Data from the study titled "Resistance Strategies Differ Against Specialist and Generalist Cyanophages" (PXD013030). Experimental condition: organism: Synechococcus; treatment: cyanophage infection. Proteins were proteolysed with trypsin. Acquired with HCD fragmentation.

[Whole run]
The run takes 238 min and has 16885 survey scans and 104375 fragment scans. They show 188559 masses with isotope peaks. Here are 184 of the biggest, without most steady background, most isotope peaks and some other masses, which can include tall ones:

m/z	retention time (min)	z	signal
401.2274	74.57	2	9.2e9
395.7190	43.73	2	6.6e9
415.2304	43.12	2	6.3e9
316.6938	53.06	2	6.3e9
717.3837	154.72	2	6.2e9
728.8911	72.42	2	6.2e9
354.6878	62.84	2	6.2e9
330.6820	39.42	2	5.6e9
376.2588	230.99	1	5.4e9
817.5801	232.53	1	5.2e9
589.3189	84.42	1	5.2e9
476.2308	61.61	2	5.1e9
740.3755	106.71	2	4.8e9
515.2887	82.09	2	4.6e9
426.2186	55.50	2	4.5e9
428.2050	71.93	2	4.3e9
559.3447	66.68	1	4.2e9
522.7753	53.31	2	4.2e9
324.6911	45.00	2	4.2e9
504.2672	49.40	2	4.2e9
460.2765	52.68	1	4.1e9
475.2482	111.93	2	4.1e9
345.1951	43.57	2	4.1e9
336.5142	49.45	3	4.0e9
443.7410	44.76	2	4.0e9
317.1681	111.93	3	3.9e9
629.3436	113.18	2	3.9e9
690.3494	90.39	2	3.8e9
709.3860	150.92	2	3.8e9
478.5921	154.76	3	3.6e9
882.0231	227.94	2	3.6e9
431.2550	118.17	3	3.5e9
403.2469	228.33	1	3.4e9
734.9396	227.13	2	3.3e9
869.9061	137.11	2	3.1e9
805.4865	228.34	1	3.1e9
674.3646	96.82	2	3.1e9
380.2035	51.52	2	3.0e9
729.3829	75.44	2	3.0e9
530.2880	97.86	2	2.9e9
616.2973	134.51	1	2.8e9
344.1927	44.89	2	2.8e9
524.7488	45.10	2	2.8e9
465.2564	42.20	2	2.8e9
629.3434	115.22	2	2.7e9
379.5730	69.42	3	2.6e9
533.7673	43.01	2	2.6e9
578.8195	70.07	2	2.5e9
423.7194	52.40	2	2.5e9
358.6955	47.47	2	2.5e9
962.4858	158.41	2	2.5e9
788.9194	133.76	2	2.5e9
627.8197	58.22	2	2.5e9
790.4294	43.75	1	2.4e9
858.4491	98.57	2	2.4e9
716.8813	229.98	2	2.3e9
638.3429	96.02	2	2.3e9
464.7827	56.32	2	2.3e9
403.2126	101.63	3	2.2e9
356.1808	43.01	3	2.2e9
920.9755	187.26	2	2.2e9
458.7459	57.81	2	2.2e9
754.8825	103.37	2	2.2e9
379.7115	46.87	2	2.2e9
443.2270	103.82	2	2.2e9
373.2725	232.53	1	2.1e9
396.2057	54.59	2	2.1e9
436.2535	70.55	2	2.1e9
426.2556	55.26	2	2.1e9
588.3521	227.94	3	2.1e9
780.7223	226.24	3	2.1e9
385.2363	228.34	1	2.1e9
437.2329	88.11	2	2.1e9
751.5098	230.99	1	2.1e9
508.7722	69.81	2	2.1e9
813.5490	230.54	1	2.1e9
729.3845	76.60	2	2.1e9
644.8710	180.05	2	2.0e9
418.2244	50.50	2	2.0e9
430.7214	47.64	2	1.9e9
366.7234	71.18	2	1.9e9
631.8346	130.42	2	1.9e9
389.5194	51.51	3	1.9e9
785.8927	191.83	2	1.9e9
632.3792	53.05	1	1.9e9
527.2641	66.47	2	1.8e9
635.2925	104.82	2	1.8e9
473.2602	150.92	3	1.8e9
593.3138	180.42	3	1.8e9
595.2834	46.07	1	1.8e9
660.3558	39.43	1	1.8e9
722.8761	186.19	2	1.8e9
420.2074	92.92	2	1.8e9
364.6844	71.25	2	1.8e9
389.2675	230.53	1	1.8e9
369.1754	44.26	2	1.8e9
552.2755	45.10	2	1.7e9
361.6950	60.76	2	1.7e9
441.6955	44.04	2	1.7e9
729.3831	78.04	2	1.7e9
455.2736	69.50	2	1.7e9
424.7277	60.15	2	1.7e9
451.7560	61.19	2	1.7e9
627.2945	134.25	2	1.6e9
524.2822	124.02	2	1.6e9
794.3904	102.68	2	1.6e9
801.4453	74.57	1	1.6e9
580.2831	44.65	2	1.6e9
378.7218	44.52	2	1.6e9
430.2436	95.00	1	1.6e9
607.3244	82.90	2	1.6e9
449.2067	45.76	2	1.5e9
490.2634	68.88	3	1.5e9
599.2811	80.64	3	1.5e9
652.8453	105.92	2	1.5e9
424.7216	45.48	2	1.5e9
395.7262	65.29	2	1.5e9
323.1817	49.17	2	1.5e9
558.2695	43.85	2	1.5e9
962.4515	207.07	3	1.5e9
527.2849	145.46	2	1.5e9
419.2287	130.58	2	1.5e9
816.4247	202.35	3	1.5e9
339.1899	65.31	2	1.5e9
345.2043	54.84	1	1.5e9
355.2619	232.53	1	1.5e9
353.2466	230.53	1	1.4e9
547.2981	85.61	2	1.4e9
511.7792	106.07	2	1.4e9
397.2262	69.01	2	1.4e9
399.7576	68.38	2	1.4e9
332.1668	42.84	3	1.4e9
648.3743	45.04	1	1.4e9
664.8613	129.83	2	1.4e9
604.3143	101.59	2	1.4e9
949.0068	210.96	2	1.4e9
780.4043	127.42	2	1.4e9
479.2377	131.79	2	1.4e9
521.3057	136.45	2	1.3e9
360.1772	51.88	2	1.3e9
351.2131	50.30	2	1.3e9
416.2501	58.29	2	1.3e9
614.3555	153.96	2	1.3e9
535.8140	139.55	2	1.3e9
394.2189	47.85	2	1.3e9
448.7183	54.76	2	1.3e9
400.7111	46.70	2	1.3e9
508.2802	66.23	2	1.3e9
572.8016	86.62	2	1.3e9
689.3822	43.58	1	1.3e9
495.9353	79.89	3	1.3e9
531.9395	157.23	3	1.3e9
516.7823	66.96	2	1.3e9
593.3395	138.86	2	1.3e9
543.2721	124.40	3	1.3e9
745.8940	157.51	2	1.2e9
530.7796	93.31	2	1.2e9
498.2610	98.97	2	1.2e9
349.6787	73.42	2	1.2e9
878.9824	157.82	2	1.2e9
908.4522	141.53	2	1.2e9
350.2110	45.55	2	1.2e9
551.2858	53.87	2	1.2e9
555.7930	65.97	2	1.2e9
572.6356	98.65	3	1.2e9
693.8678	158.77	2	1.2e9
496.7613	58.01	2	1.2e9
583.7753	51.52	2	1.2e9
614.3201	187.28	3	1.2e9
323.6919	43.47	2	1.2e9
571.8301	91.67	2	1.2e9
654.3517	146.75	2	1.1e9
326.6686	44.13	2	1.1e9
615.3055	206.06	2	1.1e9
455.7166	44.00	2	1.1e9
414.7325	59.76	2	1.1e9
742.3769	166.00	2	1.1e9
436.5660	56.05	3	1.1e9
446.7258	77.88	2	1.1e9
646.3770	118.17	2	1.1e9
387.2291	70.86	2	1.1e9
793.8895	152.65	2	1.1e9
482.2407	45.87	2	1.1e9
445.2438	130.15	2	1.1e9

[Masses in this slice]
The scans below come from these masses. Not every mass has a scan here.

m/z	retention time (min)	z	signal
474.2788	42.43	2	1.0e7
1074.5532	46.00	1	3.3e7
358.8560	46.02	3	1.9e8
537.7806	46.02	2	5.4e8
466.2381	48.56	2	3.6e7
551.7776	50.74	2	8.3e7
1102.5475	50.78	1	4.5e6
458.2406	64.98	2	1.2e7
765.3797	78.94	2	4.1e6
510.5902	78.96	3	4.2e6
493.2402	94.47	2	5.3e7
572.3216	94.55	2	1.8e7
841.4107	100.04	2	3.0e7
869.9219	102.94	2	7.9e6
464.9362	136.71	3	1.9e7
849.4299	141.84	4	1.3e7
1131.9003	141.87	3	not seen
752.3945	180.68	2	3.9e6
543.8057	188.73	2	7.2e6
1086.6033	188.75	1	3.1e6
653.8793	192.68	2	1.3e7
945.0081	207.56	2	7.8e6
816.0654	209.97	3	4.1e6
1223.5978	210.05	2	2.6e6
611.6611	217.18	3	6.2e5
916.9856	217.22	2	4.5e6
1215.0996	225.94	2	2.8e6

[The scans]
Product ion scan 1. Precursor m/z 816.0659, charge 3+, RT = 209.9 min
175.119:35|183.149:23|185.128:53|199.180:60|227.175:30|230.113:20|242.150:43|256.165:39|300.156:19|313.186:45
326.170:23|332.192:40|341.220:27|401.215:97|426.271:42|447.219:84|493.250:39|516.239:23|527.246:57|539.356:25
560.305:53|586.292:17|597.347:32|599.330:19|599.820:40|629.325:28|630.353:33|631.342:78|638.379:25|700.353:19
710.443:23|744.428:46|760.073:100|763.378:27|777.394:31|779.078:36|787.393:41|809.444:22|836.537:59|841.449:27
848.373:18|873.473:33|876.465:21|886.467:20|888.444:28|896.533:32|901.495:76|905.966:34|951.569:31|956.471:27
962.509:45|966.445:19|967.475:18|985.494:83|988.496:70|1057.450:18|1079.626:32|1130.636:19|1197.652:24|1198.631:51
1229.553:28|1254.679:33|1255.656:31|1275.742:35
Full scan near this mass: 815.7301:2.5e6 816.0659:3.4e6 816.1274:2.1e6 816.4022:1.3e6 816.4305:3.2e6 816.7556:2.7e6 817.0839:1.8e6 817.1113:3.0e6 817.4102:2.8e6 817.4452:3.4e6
Marked peaks: y1 (175.119) | y3 (401.215) | y4 (516.239) | y5 (629.325) | y6 (700.353) | y7 (787.393) | y8 (888.444) | y9 (985.494) | y9²⁺ (493.250) | y11 (1229.553) | b2 (185.128) | b3 (256.165) | b8 (809.444) | b9 (956.471) | y9-H2O (967.475) | ALD internal (300.156) | LDP internal (326.170) | PEVM(ox)L internal (586.292)
Ranking:
1. ALALDPEVM(ox)LFDEPTSALDPER isolated at M+1 99%

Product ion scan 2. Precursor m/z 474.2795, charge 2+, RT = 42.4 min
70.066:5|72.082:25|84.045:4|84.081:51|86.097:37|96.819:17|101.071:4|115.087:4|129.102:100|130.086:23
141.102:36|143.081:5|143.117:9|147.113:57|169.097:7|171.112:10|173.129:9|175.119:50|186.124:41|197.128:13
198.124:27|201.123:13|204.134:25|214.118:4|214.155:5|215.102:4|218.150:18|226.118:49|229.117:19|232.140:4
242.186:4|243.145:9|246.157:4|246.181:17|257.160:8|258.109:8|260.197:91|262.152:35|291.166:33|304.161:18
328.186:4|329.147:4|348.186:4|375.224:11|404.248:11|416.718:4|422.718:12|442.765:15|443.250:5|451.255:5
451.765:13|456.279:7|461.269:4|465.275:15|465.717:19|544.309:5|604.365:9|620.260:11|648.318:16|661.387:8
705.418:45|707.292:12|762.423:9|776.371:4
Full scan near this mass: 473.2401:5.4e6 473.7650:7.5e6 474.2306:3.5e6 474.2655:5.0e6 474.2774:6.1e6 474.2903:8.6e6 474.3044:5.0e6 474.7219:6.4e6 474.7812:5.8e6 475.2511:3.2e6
Marked peaks: y1 (147.113) | y2 (204.134) | y3 (291.166) | y4 (404.248) | y6 (604.365) | y7 (705.418) | b2 (243.145) | b5 (544.309) | y1-H2O (129.102) | y1-NH3 (130.086) | y2-H2O (186.124) | b2-NH3 (226.118) | b4-H2O²⁺ (214.118) | p-H2O²⁺ (465.275) | immonium V (72.082) | immonium K-NH3 (84.081) | immonium L/I (86.097)
Ranking:
1. (cam)-GKTTVISGK 40%
2. GK(cam)TTVISGK 35%
The fragments leave the site open.

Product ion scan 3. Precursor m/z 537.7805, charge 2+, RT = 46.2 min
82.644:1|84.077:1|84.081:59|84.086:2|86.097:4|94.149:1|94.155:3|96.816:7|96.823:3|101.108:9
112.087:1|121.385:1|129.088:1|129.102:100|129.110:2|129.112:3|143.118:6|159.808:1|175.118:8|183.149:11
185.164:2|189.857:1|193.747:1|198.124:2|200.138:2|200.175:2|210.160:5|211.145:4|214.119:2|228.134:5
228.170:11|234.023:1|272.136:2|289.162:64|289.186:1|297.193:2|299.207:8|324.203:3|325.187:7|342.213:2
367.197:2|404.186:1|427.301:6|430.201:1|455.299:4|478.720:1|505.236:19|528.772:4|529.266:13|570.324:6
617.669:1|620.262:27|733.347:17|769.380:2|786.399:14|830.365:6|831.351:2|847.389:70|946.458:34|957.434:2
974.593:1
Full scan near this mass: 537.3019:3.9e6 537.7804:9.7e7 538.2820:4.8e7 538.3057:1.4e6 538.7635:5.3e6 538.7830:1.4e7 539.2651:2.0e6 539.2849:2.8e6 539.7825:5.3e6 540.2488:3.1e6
Marked peaks: y1 (175.118) | y2 (289.162) | y3 (404.186) | y4 (505.236) | y5 (620.262) | y6 (733.347) | y7 (847.389) | y8 (946.458) | b2 (228.170) | b3 (342.213) | b4 (455.299) | b5 (570.324) | b7 (786.399) | y2-NH3 (272.136) | y7-NH3 (830.365) | b2-H2O (210.160) | b2-NH3 (211.145) | b3-H2O (324.203) | b3-NH3 (325.187) | a1 (101.108) | a2 (200.175) | a4 (427.301) | p-H2O²⁺ (528.772) | p-NH3²⁺ (529.266) | NI-CO internal (200.138) | VN internal (214.119) | NI internal (228.134) | immonium K-NH3 (84.081) | immonium L/I (86.097) | immonium R-NH3 (112.087) | immonium R (129.112)
Ranking:
1. KVNIDTDNR 99%

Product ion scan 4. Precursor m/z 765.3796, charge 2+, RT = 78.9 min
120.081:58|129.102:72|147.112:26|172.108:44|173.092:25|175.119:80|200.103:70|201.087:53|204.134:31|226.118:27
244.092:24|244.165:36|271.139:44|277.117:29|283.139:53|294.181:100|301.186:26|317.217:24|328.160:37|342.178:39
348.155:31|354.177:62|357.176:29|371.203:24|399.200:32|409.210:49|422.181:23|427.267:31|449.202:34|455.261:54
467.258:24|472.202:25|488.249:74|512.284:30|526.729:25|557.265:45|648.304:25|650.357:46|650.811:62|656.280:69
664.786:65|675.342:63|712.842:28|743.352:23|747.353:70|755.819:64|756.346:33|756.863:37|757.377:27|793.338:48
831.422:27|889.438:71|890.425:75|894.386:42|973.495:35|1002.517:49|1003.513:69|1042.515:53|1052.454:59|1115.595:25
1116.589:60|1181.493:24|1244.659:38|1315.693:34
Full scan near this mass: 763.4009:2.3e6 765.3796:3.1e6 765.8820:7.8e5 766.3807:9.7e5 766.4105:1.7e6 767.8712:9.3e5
Marked peaks: y1 (175.119) | y4 (488.249) | y7²⁺ (409.210) | y9 (973.495) | b3 (371.203) | b5 (557.265) | b7²⁺ (357.176) | b10 (1042.515) | b3-NH3 (354.177) | p-NH3²⁺ (756.863)
Ranking:
1. RVDADGVITDTPDR 90%

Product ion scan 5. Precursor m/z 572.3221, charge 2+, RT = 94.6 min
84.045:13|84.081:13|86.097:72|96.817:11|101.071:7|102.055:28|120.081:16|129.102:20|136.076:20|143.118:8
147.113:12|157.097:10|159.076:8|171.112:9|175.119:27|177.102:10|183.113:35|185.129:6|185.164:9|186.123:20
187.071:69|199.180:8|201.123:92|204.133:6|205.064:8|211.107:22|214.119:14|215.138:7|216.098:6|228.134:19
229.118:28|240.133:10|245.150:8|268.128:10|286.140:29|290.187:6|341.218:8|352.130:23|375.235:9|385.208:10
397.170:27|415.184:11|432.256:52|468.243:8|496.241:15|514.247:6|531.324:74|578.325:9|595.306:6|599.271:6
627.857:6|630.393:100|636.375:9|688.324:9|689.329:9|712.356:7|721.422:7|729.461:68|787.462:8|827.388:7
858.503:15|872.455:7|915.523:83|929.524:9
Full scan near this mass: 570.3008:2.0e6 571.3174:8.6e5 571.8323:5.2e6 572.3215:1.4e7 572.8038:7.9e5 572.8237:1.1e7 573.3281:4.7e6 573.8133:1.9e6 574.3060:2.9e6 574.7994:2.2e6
Marked peaks: y1 (175.119) | y3 (375.235) | y4 (432.256) | y5 (531.324) | y6 (630.393) | y7 (729.461) | y8 (858.503) | y9 (915.523) | b2 (229.118) | b3 (286.140) | b4 (415.184) | b5 (514.247) | b2-H2O (211.107) | b3-H2O (268.128) | b4-H2O (397.170) | b5-H2O (496.241) | b6-H2O (595.306) | a1 (102.055) | a2 (201.123) | VG-CO internal (129.102) | VG internal (157.097) | GT internal (159.076) | GE internal (187.071) | VGEV internal (385.208) | immonium E-H2O (84.045)
Ranking:
1. EVGEVVVGTVR 99%

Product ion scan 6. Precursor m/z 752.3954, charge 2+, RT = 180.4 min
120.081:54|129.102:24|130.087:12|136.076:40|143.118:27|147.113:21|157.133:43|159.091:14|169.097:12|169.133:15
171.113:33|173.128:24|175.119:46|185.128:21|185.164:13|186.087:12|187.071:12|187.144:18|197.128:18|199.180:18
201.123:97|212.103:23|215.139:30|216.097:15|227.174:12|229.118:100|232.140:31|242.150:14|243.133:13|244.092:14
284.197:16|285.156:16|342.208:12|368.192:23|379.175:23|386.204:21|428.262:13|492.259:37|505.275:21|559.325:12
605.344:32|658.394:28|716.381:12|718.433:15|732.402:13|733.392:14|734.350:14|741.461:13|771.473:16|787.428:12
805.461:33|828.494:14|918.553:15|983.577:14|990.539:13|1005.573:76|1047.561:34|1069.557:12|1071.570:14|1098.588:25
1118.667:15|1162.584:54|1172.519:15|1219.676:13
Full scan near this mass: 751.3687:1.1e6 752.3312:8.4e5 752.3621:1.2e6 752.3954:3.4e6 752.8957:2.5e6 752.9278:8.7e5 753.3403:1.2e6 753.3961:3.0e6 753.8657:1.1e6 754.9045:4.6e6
Marked peaks: y1 (175.119) | y2 (232.140) | y3 (379.175) | y4 (492.259) | y5 (605.344) | y6 (718.433) | y7 (805.461) | y9 (990.539) | y10 (1047.561) | y11 (1162.584) | b2 (229.118) | y4-CH4SO (428.262) | y7-CH4SO (741.461) | y11-CH4SO (1098.588) | a2 (201.123) | GQSL internal (386.204)
Ranking:
1. DLLDGGQSLLLM(ox)GR 99%

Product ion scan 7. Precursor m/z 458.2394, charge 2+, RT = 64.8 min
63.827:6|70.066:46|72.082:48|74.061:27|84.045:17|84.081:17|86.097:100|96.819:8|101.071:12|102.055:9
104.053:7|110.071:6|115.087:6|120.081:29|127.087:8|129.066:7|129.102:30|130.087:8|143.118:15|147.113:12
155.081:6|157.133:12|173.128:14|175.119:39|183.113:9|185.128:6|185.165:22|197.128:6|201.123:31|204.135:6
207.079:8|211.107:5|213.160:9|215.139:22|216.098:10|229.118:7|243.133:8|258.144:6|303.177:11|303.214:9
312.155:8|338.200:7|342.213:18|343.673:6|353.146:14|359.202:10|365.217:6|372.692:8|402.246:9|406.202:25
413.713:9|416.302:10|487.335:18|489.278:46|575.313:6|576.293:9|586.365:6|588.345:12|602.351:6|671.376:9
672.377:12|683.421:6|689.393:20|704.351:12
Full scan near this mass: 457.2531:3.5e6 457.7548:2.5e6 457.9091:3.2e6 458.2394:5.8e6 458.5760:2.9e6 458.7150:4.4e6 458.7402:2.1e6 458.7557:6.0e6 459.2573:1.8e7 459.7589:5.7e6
Marked peaks: y1 (175.119) | y2 (303.214) | y3 (416.302) | y4 (487.335) | y6²⁺ (338.200) | a1 (84.045) | immonium K-NH3 (84.081) | immonium L/I (86.097) | immonium Q (101.071) | immonium E (102.055) | immonium M (104.053)
Ranking:
1. (pyro)-QEGMALKR 99%

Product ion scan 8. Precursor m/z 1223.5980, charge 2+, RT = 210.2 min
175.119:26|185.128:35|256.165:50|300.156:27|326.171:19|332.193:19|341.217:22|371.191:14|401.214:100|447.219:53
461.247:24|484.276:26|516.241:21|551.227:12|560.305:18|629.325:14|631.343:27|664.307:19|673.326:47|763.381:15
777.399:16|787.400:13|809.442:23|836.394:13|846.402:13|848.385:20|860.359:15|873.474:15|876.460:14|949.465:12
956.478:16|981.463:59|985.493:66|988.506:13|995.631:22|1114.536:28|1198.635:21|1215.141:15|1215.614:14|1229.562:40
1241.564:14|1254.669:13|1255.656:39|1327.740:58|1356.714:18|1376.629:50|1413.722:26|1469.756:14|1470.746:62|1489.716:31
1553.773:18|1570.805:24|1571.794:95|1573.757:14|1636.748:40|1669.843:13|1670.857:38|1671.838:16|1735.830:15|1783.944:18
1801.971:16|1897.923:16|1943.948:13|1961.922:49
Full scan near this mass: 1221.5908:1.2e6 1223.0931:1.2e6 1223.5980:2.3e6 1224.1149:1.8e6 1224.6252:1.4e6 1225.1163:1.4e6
Marked peaks: y1 (175.119) | y3 (401.214) | y4 (516.241) | y5 (629.325) | y7 (787.400) | y9 (985.493) | y10 (1114.536) | y11 (1229.562) | y12 (1376.629) | y13 (1489.716) | y14 (1636.748) | y15 (1735.830) | y17 (1961.922) | y17²⁺ (981.463) | b2 (185.128) | b3 (256.165) | b5 (484.276) | b8 (809.442) | b9 (956.478) | y17-CH4SO (1897.923) | y17-CH4SO²⁺ (949.465) | ALD internal (300.156) | LDP internal (326.171)
Ranking:
1. ALALDPEVM(ox)LFDEPTSALDPER isolated at M+1 99%

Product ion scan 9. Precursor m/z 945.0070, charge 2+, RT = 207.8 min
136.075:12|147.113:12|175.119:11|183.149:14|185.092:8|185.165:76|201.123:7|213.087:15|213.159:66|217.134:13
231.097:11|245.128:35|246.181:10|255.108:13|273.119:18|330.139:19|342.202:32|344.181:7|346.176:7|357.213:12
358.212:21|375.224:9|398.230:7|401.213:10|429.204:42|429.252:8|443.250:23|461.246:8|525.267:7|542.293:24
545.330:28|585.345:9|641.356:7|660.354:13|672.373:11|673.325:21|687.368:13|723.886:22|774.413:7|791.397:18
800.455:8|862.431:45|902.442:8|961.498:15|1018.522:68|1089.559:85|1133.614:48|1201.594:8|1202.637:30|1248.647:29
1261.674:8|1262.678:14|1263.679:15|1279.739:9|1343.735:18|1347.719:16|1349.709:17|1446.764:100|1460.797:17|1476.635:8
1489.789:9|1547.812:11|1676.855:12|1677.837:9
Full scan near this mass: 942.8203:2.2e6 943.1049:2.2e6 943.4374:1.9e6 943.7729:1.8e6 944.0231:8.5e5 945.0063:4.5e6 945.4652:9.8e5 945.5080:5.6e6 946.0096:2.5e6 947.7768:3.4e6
Marked peaks: y1 (147.113) | y2 (246.181) | y10 (1133.614) | y11 (1248.647) | y12 (1347.719) | y13 (1460.797) | b2 (273.119) | b3 (330.139) | b4 (429.204) | b5 (542.293) | b6 (641.356) | y3-NH3 (357.213) | b2-H2O (255.108) | b5-NH3 (525.267) | a2 (245.128) | a4 (401.213)
Ranking:
1. (cam)-NTGVLVDPSTLFDVQVK 65%

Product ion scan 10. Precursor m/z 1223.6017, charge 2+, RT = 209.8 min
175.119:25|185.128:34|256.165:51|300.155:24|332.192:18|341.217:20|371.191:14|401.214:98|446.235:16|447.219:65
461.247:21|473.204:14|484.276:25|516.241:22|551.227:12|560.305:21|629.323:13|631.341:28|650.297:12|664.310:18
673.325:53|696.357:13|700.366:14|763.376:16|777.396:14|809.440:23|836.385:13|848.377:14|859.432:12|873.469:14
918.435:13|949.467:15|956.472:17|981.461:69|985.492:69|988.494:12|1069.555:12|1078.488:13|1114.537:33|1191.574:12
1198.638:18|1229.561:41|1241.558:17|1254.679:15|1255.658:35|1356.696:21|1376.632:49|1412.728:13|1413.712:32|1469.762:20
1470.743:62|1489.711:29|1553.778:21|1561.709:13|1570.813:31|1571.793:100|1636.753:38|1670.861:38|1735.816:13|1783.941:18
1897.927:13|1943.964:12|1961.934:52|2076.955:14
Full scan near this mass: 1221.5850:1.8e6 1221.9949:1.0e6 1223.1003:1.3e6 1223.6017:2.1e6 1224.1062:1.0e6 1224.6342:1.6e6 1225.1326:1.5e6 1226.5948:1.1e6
Marked peaks: y1 (175.119) | y3 (401.214) | y4 (516.241) | y5 (629.323) | y6 (700.366) | y9 (985.492) | y10 (1114.537) | y11 (1229.561) | y12 (1376.632) | y13 (1489.711) | y14 (1636.753) | y15 (1735.816) | y17²⁺ (981.461) | y18 (2076.955) | b2 (185.128) | b3 (256.165) | b5 (484.276) | b8 (809.440) | b9 (956.472) | b10 (1069.555) | y17-CH4SO (1897.927) | y17-CH4SO²⁺ (949.467) | ALD internal (300.155) | PEVM(ox) internal (473.204)
Ranking:
1. ALALDPEVM(ox)LFDEPTSALDPER isolated at M+1 99%

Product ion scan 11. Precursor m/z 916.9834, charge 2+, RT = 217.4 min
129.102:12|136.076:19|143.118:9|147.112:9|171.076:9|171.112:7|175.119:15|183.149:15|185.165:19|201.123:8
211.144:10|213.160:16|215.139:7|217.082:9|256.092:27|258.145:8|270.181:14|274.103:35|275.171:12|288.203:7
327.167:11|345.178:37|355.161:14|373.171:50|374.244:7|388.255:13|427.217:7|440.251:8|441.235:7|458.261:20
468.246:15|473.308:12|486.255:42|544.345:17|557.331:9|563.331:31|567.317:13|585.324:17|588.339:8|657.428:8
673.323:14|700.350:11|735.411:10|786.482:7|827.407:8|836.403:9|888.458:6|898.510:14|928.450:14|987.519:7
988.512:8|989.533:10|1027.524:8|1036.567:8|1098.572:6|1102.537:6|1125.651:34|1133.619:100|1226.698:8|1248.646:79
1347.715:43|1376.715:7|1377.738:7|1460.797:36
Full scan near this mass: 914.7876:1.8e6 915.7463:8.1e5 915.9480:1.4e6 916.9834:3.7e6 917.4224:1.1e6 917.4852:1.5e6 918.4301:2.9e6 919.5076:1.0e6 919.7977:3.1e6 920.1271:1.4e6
Marked peaks: y1 (147.112) | y4 (473.308) | y5 (588.339) | y9 (1036.567) | y10 (1133.619) | y10²⁺ (567.317) | y11 (1248.646) | y12 (1347.715) | y13 (1460.797) | b2 (217.082) | b3 (274.103) | b4 (373.171) | b5 (486.255) | b6 (585.324) | b7 (700.350) | b11 (1098.572) | y1-H2O (129.102) | b3-H2O (256.092) | b4-H2O (355.161) | b5-H2O (468.246) | a4 (345.178) | a5 (458.261) | a6 (557.331) | VL-CO internal (185.165) | VL internal (213.160) | TL internal (215.139) | TGV internal (258.145) | GVL internal (270.181)
Ranking:
1. N(deam)TGVLVDPSTLFDVQVK 95%

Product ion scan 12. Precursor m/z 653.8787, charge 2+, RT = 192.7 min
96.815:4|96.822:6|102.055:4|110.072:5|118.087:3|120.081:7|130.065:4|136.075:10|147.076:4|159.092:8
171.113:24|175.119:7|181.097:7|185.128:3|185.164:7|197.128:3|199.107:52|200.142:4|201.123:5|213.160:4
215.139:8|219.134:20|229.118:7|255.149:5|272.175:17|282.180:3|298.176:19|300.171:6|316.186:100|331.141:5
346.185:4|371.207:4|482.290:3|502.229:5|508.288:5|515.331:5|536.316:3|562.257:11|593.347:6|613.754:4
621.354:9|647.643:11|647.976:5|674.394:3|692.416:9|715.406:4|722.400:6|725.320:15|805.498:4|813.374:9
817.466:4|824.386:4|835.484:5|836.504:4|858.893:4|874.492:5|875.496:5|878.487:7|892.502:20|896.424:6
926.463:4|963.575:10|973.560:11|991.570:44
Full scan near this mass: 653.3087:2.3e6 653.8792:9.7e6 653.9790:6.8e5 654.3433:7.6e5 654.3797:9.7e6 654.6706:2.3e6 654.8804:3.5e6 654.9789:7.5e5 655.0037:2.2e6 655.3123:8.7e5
Marked peaks: y1 (118.087) | y2 (219.134) | y3 (316.186) | b2 (300.171) | b3 (371.207) | b5 (621.354) | b6 (722.400) | b7 (835.484) | b8 (892.502) | b9 (991.570) | y2-H2O (201.123) | y3-H2O (298.176) | b7-H2O (817.466) | b8-H2O (874.492) | b9-H2O (973.560) | a2 (272.175) | a9 (963.575) | LG internal (171.113) | PT-H2O internal (181.097) | LA internal (185.128) | VP internal (197.128) | PT internal (199.107) | TL internal (215.139) | immonium H (110.072) | immonium W (159.092) | b8-H2O M+1 (875.496)
Ranking:
1. WLALHTLGVPTV 98%

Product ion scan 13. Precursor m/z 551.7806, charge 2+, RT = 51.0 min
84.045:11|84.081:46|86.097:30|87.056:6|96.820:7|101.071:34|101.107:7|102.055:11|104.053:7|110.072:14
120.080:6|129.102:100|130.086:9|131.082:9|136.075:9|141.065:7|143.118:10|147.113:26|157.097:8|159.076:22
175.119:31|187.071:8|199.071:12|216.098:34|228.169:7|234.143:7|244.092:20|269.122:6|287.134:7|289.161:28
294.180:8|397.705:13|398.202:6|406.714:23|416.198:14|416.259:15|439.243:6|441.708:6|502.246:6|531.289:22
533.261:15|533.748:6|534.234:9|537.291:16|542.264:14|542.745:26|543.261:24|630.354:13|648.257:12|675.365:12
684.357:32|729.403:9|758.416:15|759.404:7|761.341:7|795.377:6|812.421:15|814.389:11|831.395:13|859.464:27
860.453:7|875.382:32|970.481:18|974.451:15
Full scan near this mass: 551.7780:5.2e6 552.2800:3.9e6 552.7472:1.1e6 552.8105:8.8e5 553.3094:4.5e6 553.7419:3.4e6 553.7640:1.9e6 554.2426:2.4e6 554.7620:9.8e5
Compared with scan 3, the neutral mass is about 28.00 Da heavier. Recurring here: scan 3's b2, y1 and y2. Moved by the same mass: that scan's b7 to 814.389, y5 to 648.257, y6 to 761.341, y7 to 875.382, y8 to 974.451.
Marked peaks: y1 (175.119) | y2 (289.161) | y5 (648.257) | y6 (761.341) | y7 (875.382) | y8 (974.451) | b2 (228.169) | b7 (814.389) | a1 (101.107) | p-NH3²⁺ (543.261) | immonium K-NH3 (84.081) | immonium L/I (86.097) | immonium N (87.056)
Ranking:
1. KVNIDT(fo)DNR 85%

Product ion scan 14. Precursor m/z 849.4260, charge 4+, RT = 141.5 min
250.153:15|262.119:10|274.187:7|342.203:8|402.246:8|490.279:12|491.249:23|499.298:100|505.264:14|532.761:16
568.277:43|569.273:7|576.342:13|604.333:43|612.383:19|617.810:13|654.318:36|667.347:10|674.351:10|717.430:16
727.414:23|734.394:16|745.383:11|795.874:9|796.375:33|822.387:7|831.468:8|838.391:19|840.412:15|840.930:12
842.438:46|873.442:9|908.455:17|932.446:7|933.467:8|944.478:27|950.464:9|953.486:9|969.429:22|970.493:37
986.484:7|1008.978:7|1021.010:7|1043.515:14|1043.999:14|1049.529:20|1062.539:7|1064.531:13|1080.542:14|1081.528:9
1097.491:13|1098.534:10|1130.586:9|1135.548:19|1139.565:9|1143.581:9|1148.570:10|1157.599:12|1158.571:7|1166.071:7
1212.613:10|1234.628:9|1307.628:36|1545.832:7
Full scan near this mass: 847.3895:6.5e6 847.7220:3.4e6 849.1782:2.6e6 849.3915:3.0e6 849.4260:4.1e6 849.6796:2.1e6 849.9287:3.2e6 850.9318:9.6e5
Marked peaks: y2 (274.187) | y4 (402.246) | y5 (499.298) | y5²⁺ (250.153) | y6 (612.383) | y7 (727.414) | y8 (842.438) | y9 (970.493) | y10 (1098.534) | y20²⁺ (1080.542) | b7 (734.394) | b9 (950.464) | b10 (1064.531) | b10²⁺ (532.761) | b11 (1135.548) | b11²⁺ (568.277) | b12 (1234.628) | b12²⁺ (617.810) | b13²⁺ (667.347) | b15 (1545.832) | b19²⁺ (1021.010) | b20²⁺ (1049.529) | b22²⁺ (1148.570) | b23²⁺ (1212.613) | y10-NH3 (1081.528) | b9-H2O (932.446) | b22-H2O²⁺ (1139.565)
Ranking:
1. ALHAQNVSENAVVLVHPTC(cam)GPTQQDDIPGAVR isolated at M+1 85%

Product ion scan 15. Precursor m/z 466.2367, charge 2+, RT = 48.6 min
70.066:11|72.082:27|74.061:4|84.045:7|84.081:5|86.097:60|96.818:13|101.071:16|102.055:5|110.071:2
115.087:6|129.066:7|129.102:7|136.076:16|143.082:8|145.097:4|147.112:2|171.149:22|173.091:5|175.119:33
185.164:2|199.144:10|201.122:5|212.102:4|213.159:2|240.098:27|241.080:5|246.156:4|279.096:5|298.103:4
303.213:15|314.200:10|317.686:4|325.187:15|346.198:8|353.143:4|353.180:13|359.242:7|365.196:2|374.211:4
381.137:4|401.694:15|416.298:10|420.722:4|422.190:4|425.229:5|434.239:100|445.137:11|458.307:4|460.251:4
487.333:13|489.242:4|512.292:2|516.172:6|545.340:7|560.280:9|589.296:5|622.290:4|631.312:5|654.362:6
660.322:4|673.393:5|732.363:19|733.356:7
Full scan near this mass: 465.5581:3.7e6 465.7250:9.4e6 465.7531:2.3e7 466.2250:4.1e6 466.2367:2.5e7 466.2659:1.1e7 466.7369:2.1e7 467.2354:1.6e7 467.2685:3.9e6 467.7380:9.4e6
Compared with scan 7, the neutral mass is about 15.99 Da heavier. The peaks in common include that scan's y1, y2, y3 and y4. Shifted by that mass, divided by the ion's charge: that scan's y6²⁺ to 346.198.
Marked peaks: y1 (175.119) | y2 (303.213) | y3 (416.298) | y4 (487.333) | y5²⁺ (317.686) | y6²⁺ (346.198) | b2 (241.080) | b3 (298.103) | b4 (445.137) | b5 (516.172) | y6-CH4SO²⁺ (314.200) | b4-CH4SO (381.137) | a1 (84.045) | p-CH4SO²⁺ (434.239) | immonium K-NH3 (84.081) | immonium L/I (86.097) | immonium Q (101.071) | immonium E (102.055)
Ranking:
1. (pyro)-QEGM(ox)ALKR 99%

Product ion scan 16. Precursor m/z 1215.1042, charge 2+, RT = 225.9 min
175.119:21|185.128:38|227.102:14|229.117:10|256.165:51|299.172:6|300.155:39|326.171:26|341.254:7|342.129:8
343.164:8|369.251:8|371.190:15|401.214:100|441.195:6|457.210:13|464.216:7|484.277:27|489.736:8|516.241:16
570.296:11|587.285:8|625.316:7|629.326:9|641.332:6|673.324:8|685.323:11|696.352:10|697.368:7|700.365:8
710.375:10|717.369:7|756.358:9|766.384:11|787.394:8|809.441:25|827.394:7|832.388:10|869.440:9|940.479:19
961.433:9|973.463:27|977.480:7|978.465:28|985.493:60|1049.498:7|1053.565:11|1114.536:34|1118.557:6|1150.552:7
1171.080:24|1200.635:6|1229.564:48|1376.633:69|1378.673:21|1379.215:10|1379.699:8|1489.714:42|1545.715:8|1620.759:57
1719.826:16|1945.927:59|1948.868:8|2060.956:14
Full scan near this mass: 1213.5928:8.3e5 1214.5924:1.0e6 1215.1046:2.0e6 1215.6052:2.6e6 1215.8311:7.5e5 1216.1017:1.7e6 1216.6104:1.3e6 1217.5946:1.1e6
Marked peaks: y1 (175.119) | y3 (401.214) | y4 (516.241) | y5 (629.326) | y6 (700.365) | y7 (787.394) | y9 (985.493) | y10 (1114.536) | y11 (1229.564) | y12 (1376.633) | y13 (1489.714) | y14 (1620.759) | y15 (1719.826) | y17 (1945.927) | y17²⁺ (973.463) | y18 (2060.956) | b2 (185.128) | b3 (256.165) | b4 (369.251) | b5 (484.277) | b7 (710.375) | b8 (809.441) | b9 (940.479) | b10 (1053.565) | b11 (1200.635) | a4 (341.254) | PE internal (227.102) | LD internal (229.117) | ALD internal (300.155) | LDP internal (326.171) | DPE internal (342.129) | DPEV internal (441.195) | PEVM internal (457.210) | PEVML internal (570.296)
Ranking:
1. ALALDPEVMLFDEPTSALDPER 99%

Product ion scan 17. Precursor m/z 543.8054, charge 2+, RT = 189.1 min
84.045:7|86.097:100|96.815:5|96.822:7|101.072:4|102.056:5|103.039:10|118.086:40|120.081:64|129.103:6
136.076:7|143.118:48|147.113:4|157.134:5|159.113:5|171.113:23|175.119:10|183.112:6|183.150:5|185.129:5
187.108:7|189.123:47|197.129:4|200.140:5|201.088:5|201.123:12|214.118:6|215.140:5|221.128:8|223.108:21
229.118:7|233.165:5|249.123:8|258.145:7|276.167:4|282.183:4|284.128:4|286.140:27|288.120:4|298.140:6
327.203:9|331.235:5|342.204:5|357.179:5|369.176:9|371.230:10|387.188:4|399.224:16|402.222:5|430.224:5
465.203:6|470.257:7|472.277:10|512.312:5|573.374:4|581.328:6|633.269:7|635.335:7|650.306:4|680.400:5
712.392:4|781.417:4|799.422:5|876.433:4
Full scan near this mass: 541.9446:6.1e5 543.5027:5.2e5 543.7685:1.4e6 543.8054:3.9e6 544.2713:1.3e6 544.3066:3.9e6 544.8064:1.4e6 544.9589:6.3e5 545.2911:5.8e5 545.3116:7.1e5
Marked peaks: y1 (118.086) | y2 (189.123) | b2 (171.113) | b3 (286.140) | b4 (399.224) | b5 (512.312) | b7 (712.392) | b8 (799.422) | b8-H2O (781.417) | a2 (143.118) | a3 (258.145) | a4 (371.230) | LA-CO internal (157.134) | SV-CO internal (159.113) | LA internal (185.129) | SV internal (187.108) | AE internal (201.088) | ID-CO internal (201.123) | ID internal (229.118) | AES internal (288.120) | IDI internal (342.204) | AESV internal (387.188) | immonium E-H2O (84.045) | immonium L/I (86.097) | immonium E (102.056)
Ranking:
1. GIDILAESVAV 99%

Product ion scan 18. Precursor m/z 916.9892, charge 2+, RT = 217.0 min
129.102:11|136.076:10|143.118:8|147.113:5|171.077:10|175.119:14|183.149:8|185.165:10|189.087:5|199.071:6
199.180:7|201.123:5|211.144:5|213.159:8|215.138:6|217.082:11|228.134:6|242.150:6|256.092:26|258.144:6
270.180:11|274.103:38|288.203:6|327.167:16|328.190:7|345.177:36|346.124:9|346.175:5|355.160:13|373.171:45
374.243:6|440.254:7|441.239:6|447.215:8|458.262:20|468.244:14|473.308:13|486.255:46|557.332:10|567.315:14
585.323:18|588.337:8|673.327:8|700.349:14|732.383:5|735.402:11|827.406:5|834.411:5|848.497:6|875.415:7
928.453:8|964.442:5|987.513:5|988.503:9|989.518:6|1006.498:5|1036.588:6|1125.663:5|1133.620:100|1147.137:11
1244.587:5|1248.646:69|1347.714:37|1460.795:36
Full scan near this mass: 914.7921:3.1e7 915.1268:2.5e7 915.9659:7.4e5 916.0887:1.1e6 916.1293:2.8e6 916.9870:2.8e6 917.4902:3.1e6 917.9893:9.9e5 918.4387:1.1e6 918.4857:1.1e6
Same precursor as scan 11 and at about the same time. The peaks in common include that scan's y1, y4, y5, y10, y10²⁺, y11, y12 and y13.
Marked peaks: y1 (147.113) | y3 (374.243) | y4 (473.308) | y5 (588.337) | y6 (735.402) | y10 (1133.620) | y10²⁺ (567.315) | y11 (1248.646) | y12 (1347.714) | y13 (1460.795) | b2 (217.082) | b3 (274.103) | b4 (373.171) | b5 (486.255) | b6 (585.323) | b7 (700.349) | y1-H2O (129.102) | b2-H2O (199.071) | b3-H2O (256.092) | b4-H2O (355.160) | b5-H2O (468.244) | a2 (189.087) | a4 (345.177) | a5 (458.262) | a6 (557.332) | VL-CO internal (185.165) | VL internal (213.159) | TL internal (215.138) | VQ internal (228.134) | TGV internal (258.144) | GVL internal (270.180)
Ranking:
1. N(deam)TGVLVDPSTLFDVQVK 98%

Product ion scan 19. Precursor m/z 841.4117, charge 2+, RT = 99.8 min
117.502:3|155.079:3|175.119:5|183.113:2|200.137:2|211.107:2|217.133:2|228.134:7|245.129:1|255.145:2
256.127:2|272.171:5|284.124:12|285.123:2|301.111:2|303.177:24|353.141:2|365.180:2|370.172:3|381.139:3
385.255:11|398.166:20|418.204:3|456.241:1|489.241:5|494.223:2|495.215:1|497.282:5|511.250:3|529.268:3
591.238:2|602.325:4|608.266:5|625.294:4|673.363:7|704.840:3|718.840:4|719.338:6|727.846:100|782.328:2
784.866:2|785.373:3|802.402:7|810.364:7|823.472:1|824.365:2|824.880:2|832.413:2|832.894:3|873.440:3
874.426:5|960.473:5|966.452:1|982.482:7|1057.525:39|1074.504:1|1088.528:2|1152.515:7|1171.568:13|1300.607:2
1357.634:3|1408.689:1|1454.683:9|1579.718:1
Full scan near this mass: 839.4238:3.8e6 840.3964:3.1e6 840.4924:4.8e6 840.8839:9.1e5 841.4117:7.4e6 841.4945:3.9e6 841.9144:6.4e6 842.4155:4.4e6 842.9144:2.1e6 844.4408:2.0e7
Marked peaks: y1 (175.119) | y2 (303.177) | y3 (418.204) | y4 (489.241) | y5 (602.325) | y6 (673.363) | y7 (802.402) | y8 (873.440) | y9 (960.473) | y10 (1057.525) | y10²⁺ (529.268) | y11 (1171.568) | y12 (1300.607) | y13 (1357.634) | y14 (1454.683) | y14²⁺ (727.846) | y15²⁺ (784.866) | b2 (228.134) | b5 (511.250) | b6 (625.294) | y7-NH3 (785.373) | y14-H2O²⁺ (718.840) | y14-NH3²⁺ (719.338) | b2-NH3 (211.107) | b4-NH3 (365.180) | b5-NH3 (494.223) | b6-NH3 (608.266) | a2 (200.137) | p-NH3²⁺ (832.894) | PSA internal (256.127) | PGE internal (284.124) | GEN internal (301.111) | NPSA internal (370.172) | NPGE internal (398.166)
Ranking:
1. LNPGENPSAEALADQR 99%

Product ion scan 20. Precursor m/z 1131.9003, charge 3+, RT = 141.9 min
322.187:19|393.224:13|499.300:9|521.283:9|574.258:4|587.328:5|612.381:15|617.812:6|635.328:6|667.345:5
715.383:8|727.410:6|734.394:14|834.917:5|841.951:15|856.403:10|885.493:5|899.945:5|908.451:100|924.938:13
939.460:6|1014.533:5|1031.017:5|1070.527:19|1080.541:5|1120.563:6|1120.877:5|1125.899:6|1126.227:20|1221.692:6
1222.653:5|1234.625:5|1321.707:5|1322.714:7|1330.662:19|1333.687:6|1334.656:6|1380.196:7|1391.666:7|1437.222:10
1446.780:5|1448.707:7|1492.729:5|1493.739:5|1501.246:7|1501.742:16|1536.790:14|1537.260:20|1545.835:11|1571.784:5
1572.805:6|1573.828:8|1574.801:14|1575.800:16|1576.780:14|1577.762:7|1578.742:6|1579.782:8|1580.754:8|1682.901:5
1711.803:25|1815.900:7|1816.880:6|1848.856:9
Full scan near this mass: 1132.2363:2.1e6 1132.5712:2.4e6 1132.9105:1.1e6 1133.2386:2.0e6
Marked peaks: y5 (499.300) | y6 (612.381) | y7 (727.410) | y16 (1711.803) | y16²⁺ (856.403) | y17 (1848.856) | y17²⁺ (924.938) | y19²⁺ (1031.017) | y20²⁺ (1080.541) | y25²⁺ (1330.662) | y26²⁺ (1380.196) | y27²⁺ (1437.222) | y28²⁺ (1501.246) | y30³⁺ (1070.527) | b3 (322.187) | b4 (393.224) | b5 (521.283) | b6 (635.328) | b7 (734.394) | b12 (1234.625) | b12²⁺ (617.812) | b13 (1333.687) | b13²⁺ (667.345) | b14 (1446.780) | b15 (1545.835) | b16 (1682.901) | b16²⁺ (841.951) | b26²⁺ (1391.666) | y28-NH3²⁺ (1492.729) | b14-NH3²⁺ (715.383) | p-H2O³⁺ (1125.899) | p-NH3³⁺ (1126.227) | y28²⁺ M+1 (1501.742)
Ranking:
1. ALHAQNVSENAVVLVHPTC(cam)GPTQQDDIPGAVR 90%

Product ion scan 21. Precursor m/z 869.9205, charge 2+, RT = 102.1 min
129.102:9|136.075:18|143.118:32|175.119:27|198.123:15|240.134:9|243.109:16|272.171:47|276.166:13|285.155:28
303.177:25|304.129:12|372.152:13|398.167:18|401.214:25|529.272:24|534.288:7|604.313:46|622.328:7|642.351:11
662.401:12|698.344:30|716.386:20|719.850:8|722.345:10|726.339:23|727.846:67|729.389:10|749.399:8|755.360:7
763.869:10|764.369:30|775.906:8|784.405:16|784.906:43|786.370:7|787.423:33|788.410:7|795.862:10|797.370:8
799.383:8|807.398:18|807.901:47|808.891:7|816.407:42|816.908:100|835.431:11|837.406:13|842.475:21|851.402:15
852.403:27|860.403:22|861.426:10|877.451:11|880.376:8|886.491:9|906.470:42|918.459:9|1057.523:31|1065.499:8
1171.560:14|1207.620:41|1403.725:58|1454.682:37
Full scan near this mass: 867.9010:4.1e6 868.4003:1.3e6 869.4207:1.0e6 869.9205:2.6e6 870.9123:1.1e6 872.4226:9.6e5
Marked peaks: y1 (175.119) | y2 (303.177) | y10 (1057.523) | y10²⁺ (529.272) | y11 (1171.560) | y14 (1454.682) | y14²⁺ (727.846) | b2 (285.155) | a1 (143.118) | NPGE internal (398.167)
Ranking:
1. (cam)-LNPGENPSAEALADQR 35%

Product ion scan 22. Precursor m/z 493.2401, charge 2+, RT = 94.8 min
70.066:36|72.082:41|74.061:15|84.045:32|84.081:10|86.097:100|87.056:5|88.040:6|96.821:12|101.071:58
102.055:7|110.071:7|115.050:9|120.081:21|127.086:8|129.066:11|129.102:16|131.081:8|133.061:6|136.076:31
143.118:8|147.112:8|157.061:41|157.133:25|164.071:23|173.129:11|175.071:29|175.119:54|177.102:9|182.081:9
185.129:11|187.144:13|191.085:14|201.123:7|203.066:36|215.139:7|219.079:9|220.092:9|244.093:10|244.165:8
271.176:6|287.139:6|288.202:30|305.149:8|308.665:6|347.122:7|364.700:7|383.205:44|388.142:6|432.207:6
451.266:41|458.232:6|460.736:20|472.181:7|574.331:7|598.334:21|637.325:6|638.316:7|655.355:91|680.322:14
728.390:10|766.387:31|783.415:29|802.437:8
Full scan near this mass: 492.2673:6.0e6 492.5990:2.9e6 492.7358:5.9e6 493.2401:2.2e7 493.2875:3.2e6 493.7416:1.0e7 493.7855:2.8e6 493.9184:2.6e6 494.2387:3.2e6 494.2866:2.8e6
Marked peaks: y1 (175.119) | y2 (288.202) | y3 (451.266) | y4 (598.334) | y5 (655.355) | y6 (783.415) | b2 (203.066) | b4 (388.142) | y2-NH3 (271.176) | y6-NH3 (766.387) | a2 (175.071) | DQ internal (244.093) | immonium Q-NH3 (84.045) | immonium L/I (86.097) | immonium D (88.040) | immonium Q (101.071) | immonium F (120.081) | immonium Y (136.076)
Ranking:
1. SDQGFYIR 99%

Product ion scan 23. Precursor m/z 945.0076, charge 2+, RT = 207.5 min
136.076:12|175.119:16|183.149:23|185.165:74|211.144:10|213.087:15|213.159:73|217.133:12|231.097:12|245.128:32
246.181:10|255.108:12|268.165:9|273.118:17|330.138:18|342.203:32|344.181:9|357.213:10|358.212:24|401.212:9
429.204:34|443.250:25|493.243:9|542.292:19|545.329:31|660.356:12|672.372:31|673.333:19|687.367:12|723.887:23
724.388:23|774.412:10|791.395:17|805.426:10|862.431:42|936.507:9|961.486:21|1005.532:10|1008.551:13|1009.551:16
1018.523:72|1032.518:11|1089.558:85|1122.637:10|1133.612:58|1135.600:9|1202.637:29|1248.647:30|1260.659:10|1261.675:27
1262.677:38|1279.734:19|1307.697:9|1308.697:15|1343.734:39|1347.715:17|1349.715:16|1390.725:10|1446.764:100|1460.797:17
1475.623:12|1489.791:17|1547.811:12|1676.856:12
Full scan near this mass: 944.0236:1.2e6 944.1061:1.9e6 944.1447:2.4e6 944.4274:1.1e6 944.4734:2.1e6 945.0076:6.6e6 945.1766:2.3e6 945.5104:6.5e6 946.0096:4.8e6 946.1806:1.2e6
Marked peaks: y2 (246.181) | y10 (1133.612) | y11 (1248.647) | y12 (1347.715) | y13 (1460.797) | b2 (273.118) | b3 (330.138) | b4 (429.204) | b5 (542.292) | y3-NH3 (357.213) | b2-H2O (255.108) | a2 (245.128) | a4 (401.212)
Ranking:
1. (cam)-NTGVLVDPSTLFDVQVK 40%

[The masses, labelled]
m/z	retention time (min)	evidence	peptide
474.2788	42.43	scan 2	(cam)-GKTTVISGK (only a guess)
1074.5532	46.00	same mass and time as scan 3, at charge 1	KVNIDTDNR
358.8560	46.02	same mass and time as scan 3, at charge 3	KVNIDTDNR
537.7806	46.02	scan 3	KVNIDTDNR
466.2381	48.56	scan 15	(pyro)-QEGM(ox)ALKR
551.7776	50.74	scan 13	KVNIDT(fo)DNR
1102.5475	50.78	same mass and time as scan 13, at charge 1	KVNIDT(fo)DNR
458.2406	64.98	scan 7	(pyro)-QEGMALKR
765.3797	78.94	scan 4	RVDADGVITDTPDR
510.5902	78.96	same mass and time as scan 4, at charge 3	RVDADGVITDTPDR
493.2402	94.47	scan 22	SDQGFYIR
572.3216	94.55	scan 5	EVGEVVVGTVR
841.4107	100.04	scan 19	LNPGENPSAEALADQR
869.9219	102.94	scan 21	(cam)-LNPGENPSAEALADQR (only a guess)
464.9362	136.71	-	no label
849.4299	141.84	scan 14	ALHAQNVSENAVVLVHPTC(cam)GPTQQDDIPGAVR isolated at M+1
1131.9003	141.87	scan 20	ALHAQNVSENAVVLVHPTC(cam)GPTQQDDIPGAVR
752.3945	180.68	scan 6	DLLDGGQSLLLM(ox)GR
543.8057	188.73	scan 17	GIDILAESVAV
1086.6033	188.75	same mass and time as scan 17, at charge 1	GIDILAESVAV
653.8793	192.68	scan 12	WLALHTLGVPTV
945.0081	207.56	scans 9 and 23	(cam)-NTGVLVDPSTLFDVQVK (uncertain)
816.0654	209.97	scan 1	ALALDPEVM(ox)LFDEPTSALDPER isolated at M+1
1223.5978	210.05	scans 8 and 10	ALALDPEVM(ox)LFDEPTSALDPER isolated at M+1
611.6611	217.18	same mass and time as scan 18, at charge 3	N(deam)TGVLVDPSTLFDVQVK
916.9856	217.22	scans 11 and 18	N(deam)TGVLVDPSTLFDVQVK
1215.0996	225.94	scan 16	ALALDPEVMLFDEPTSALDPER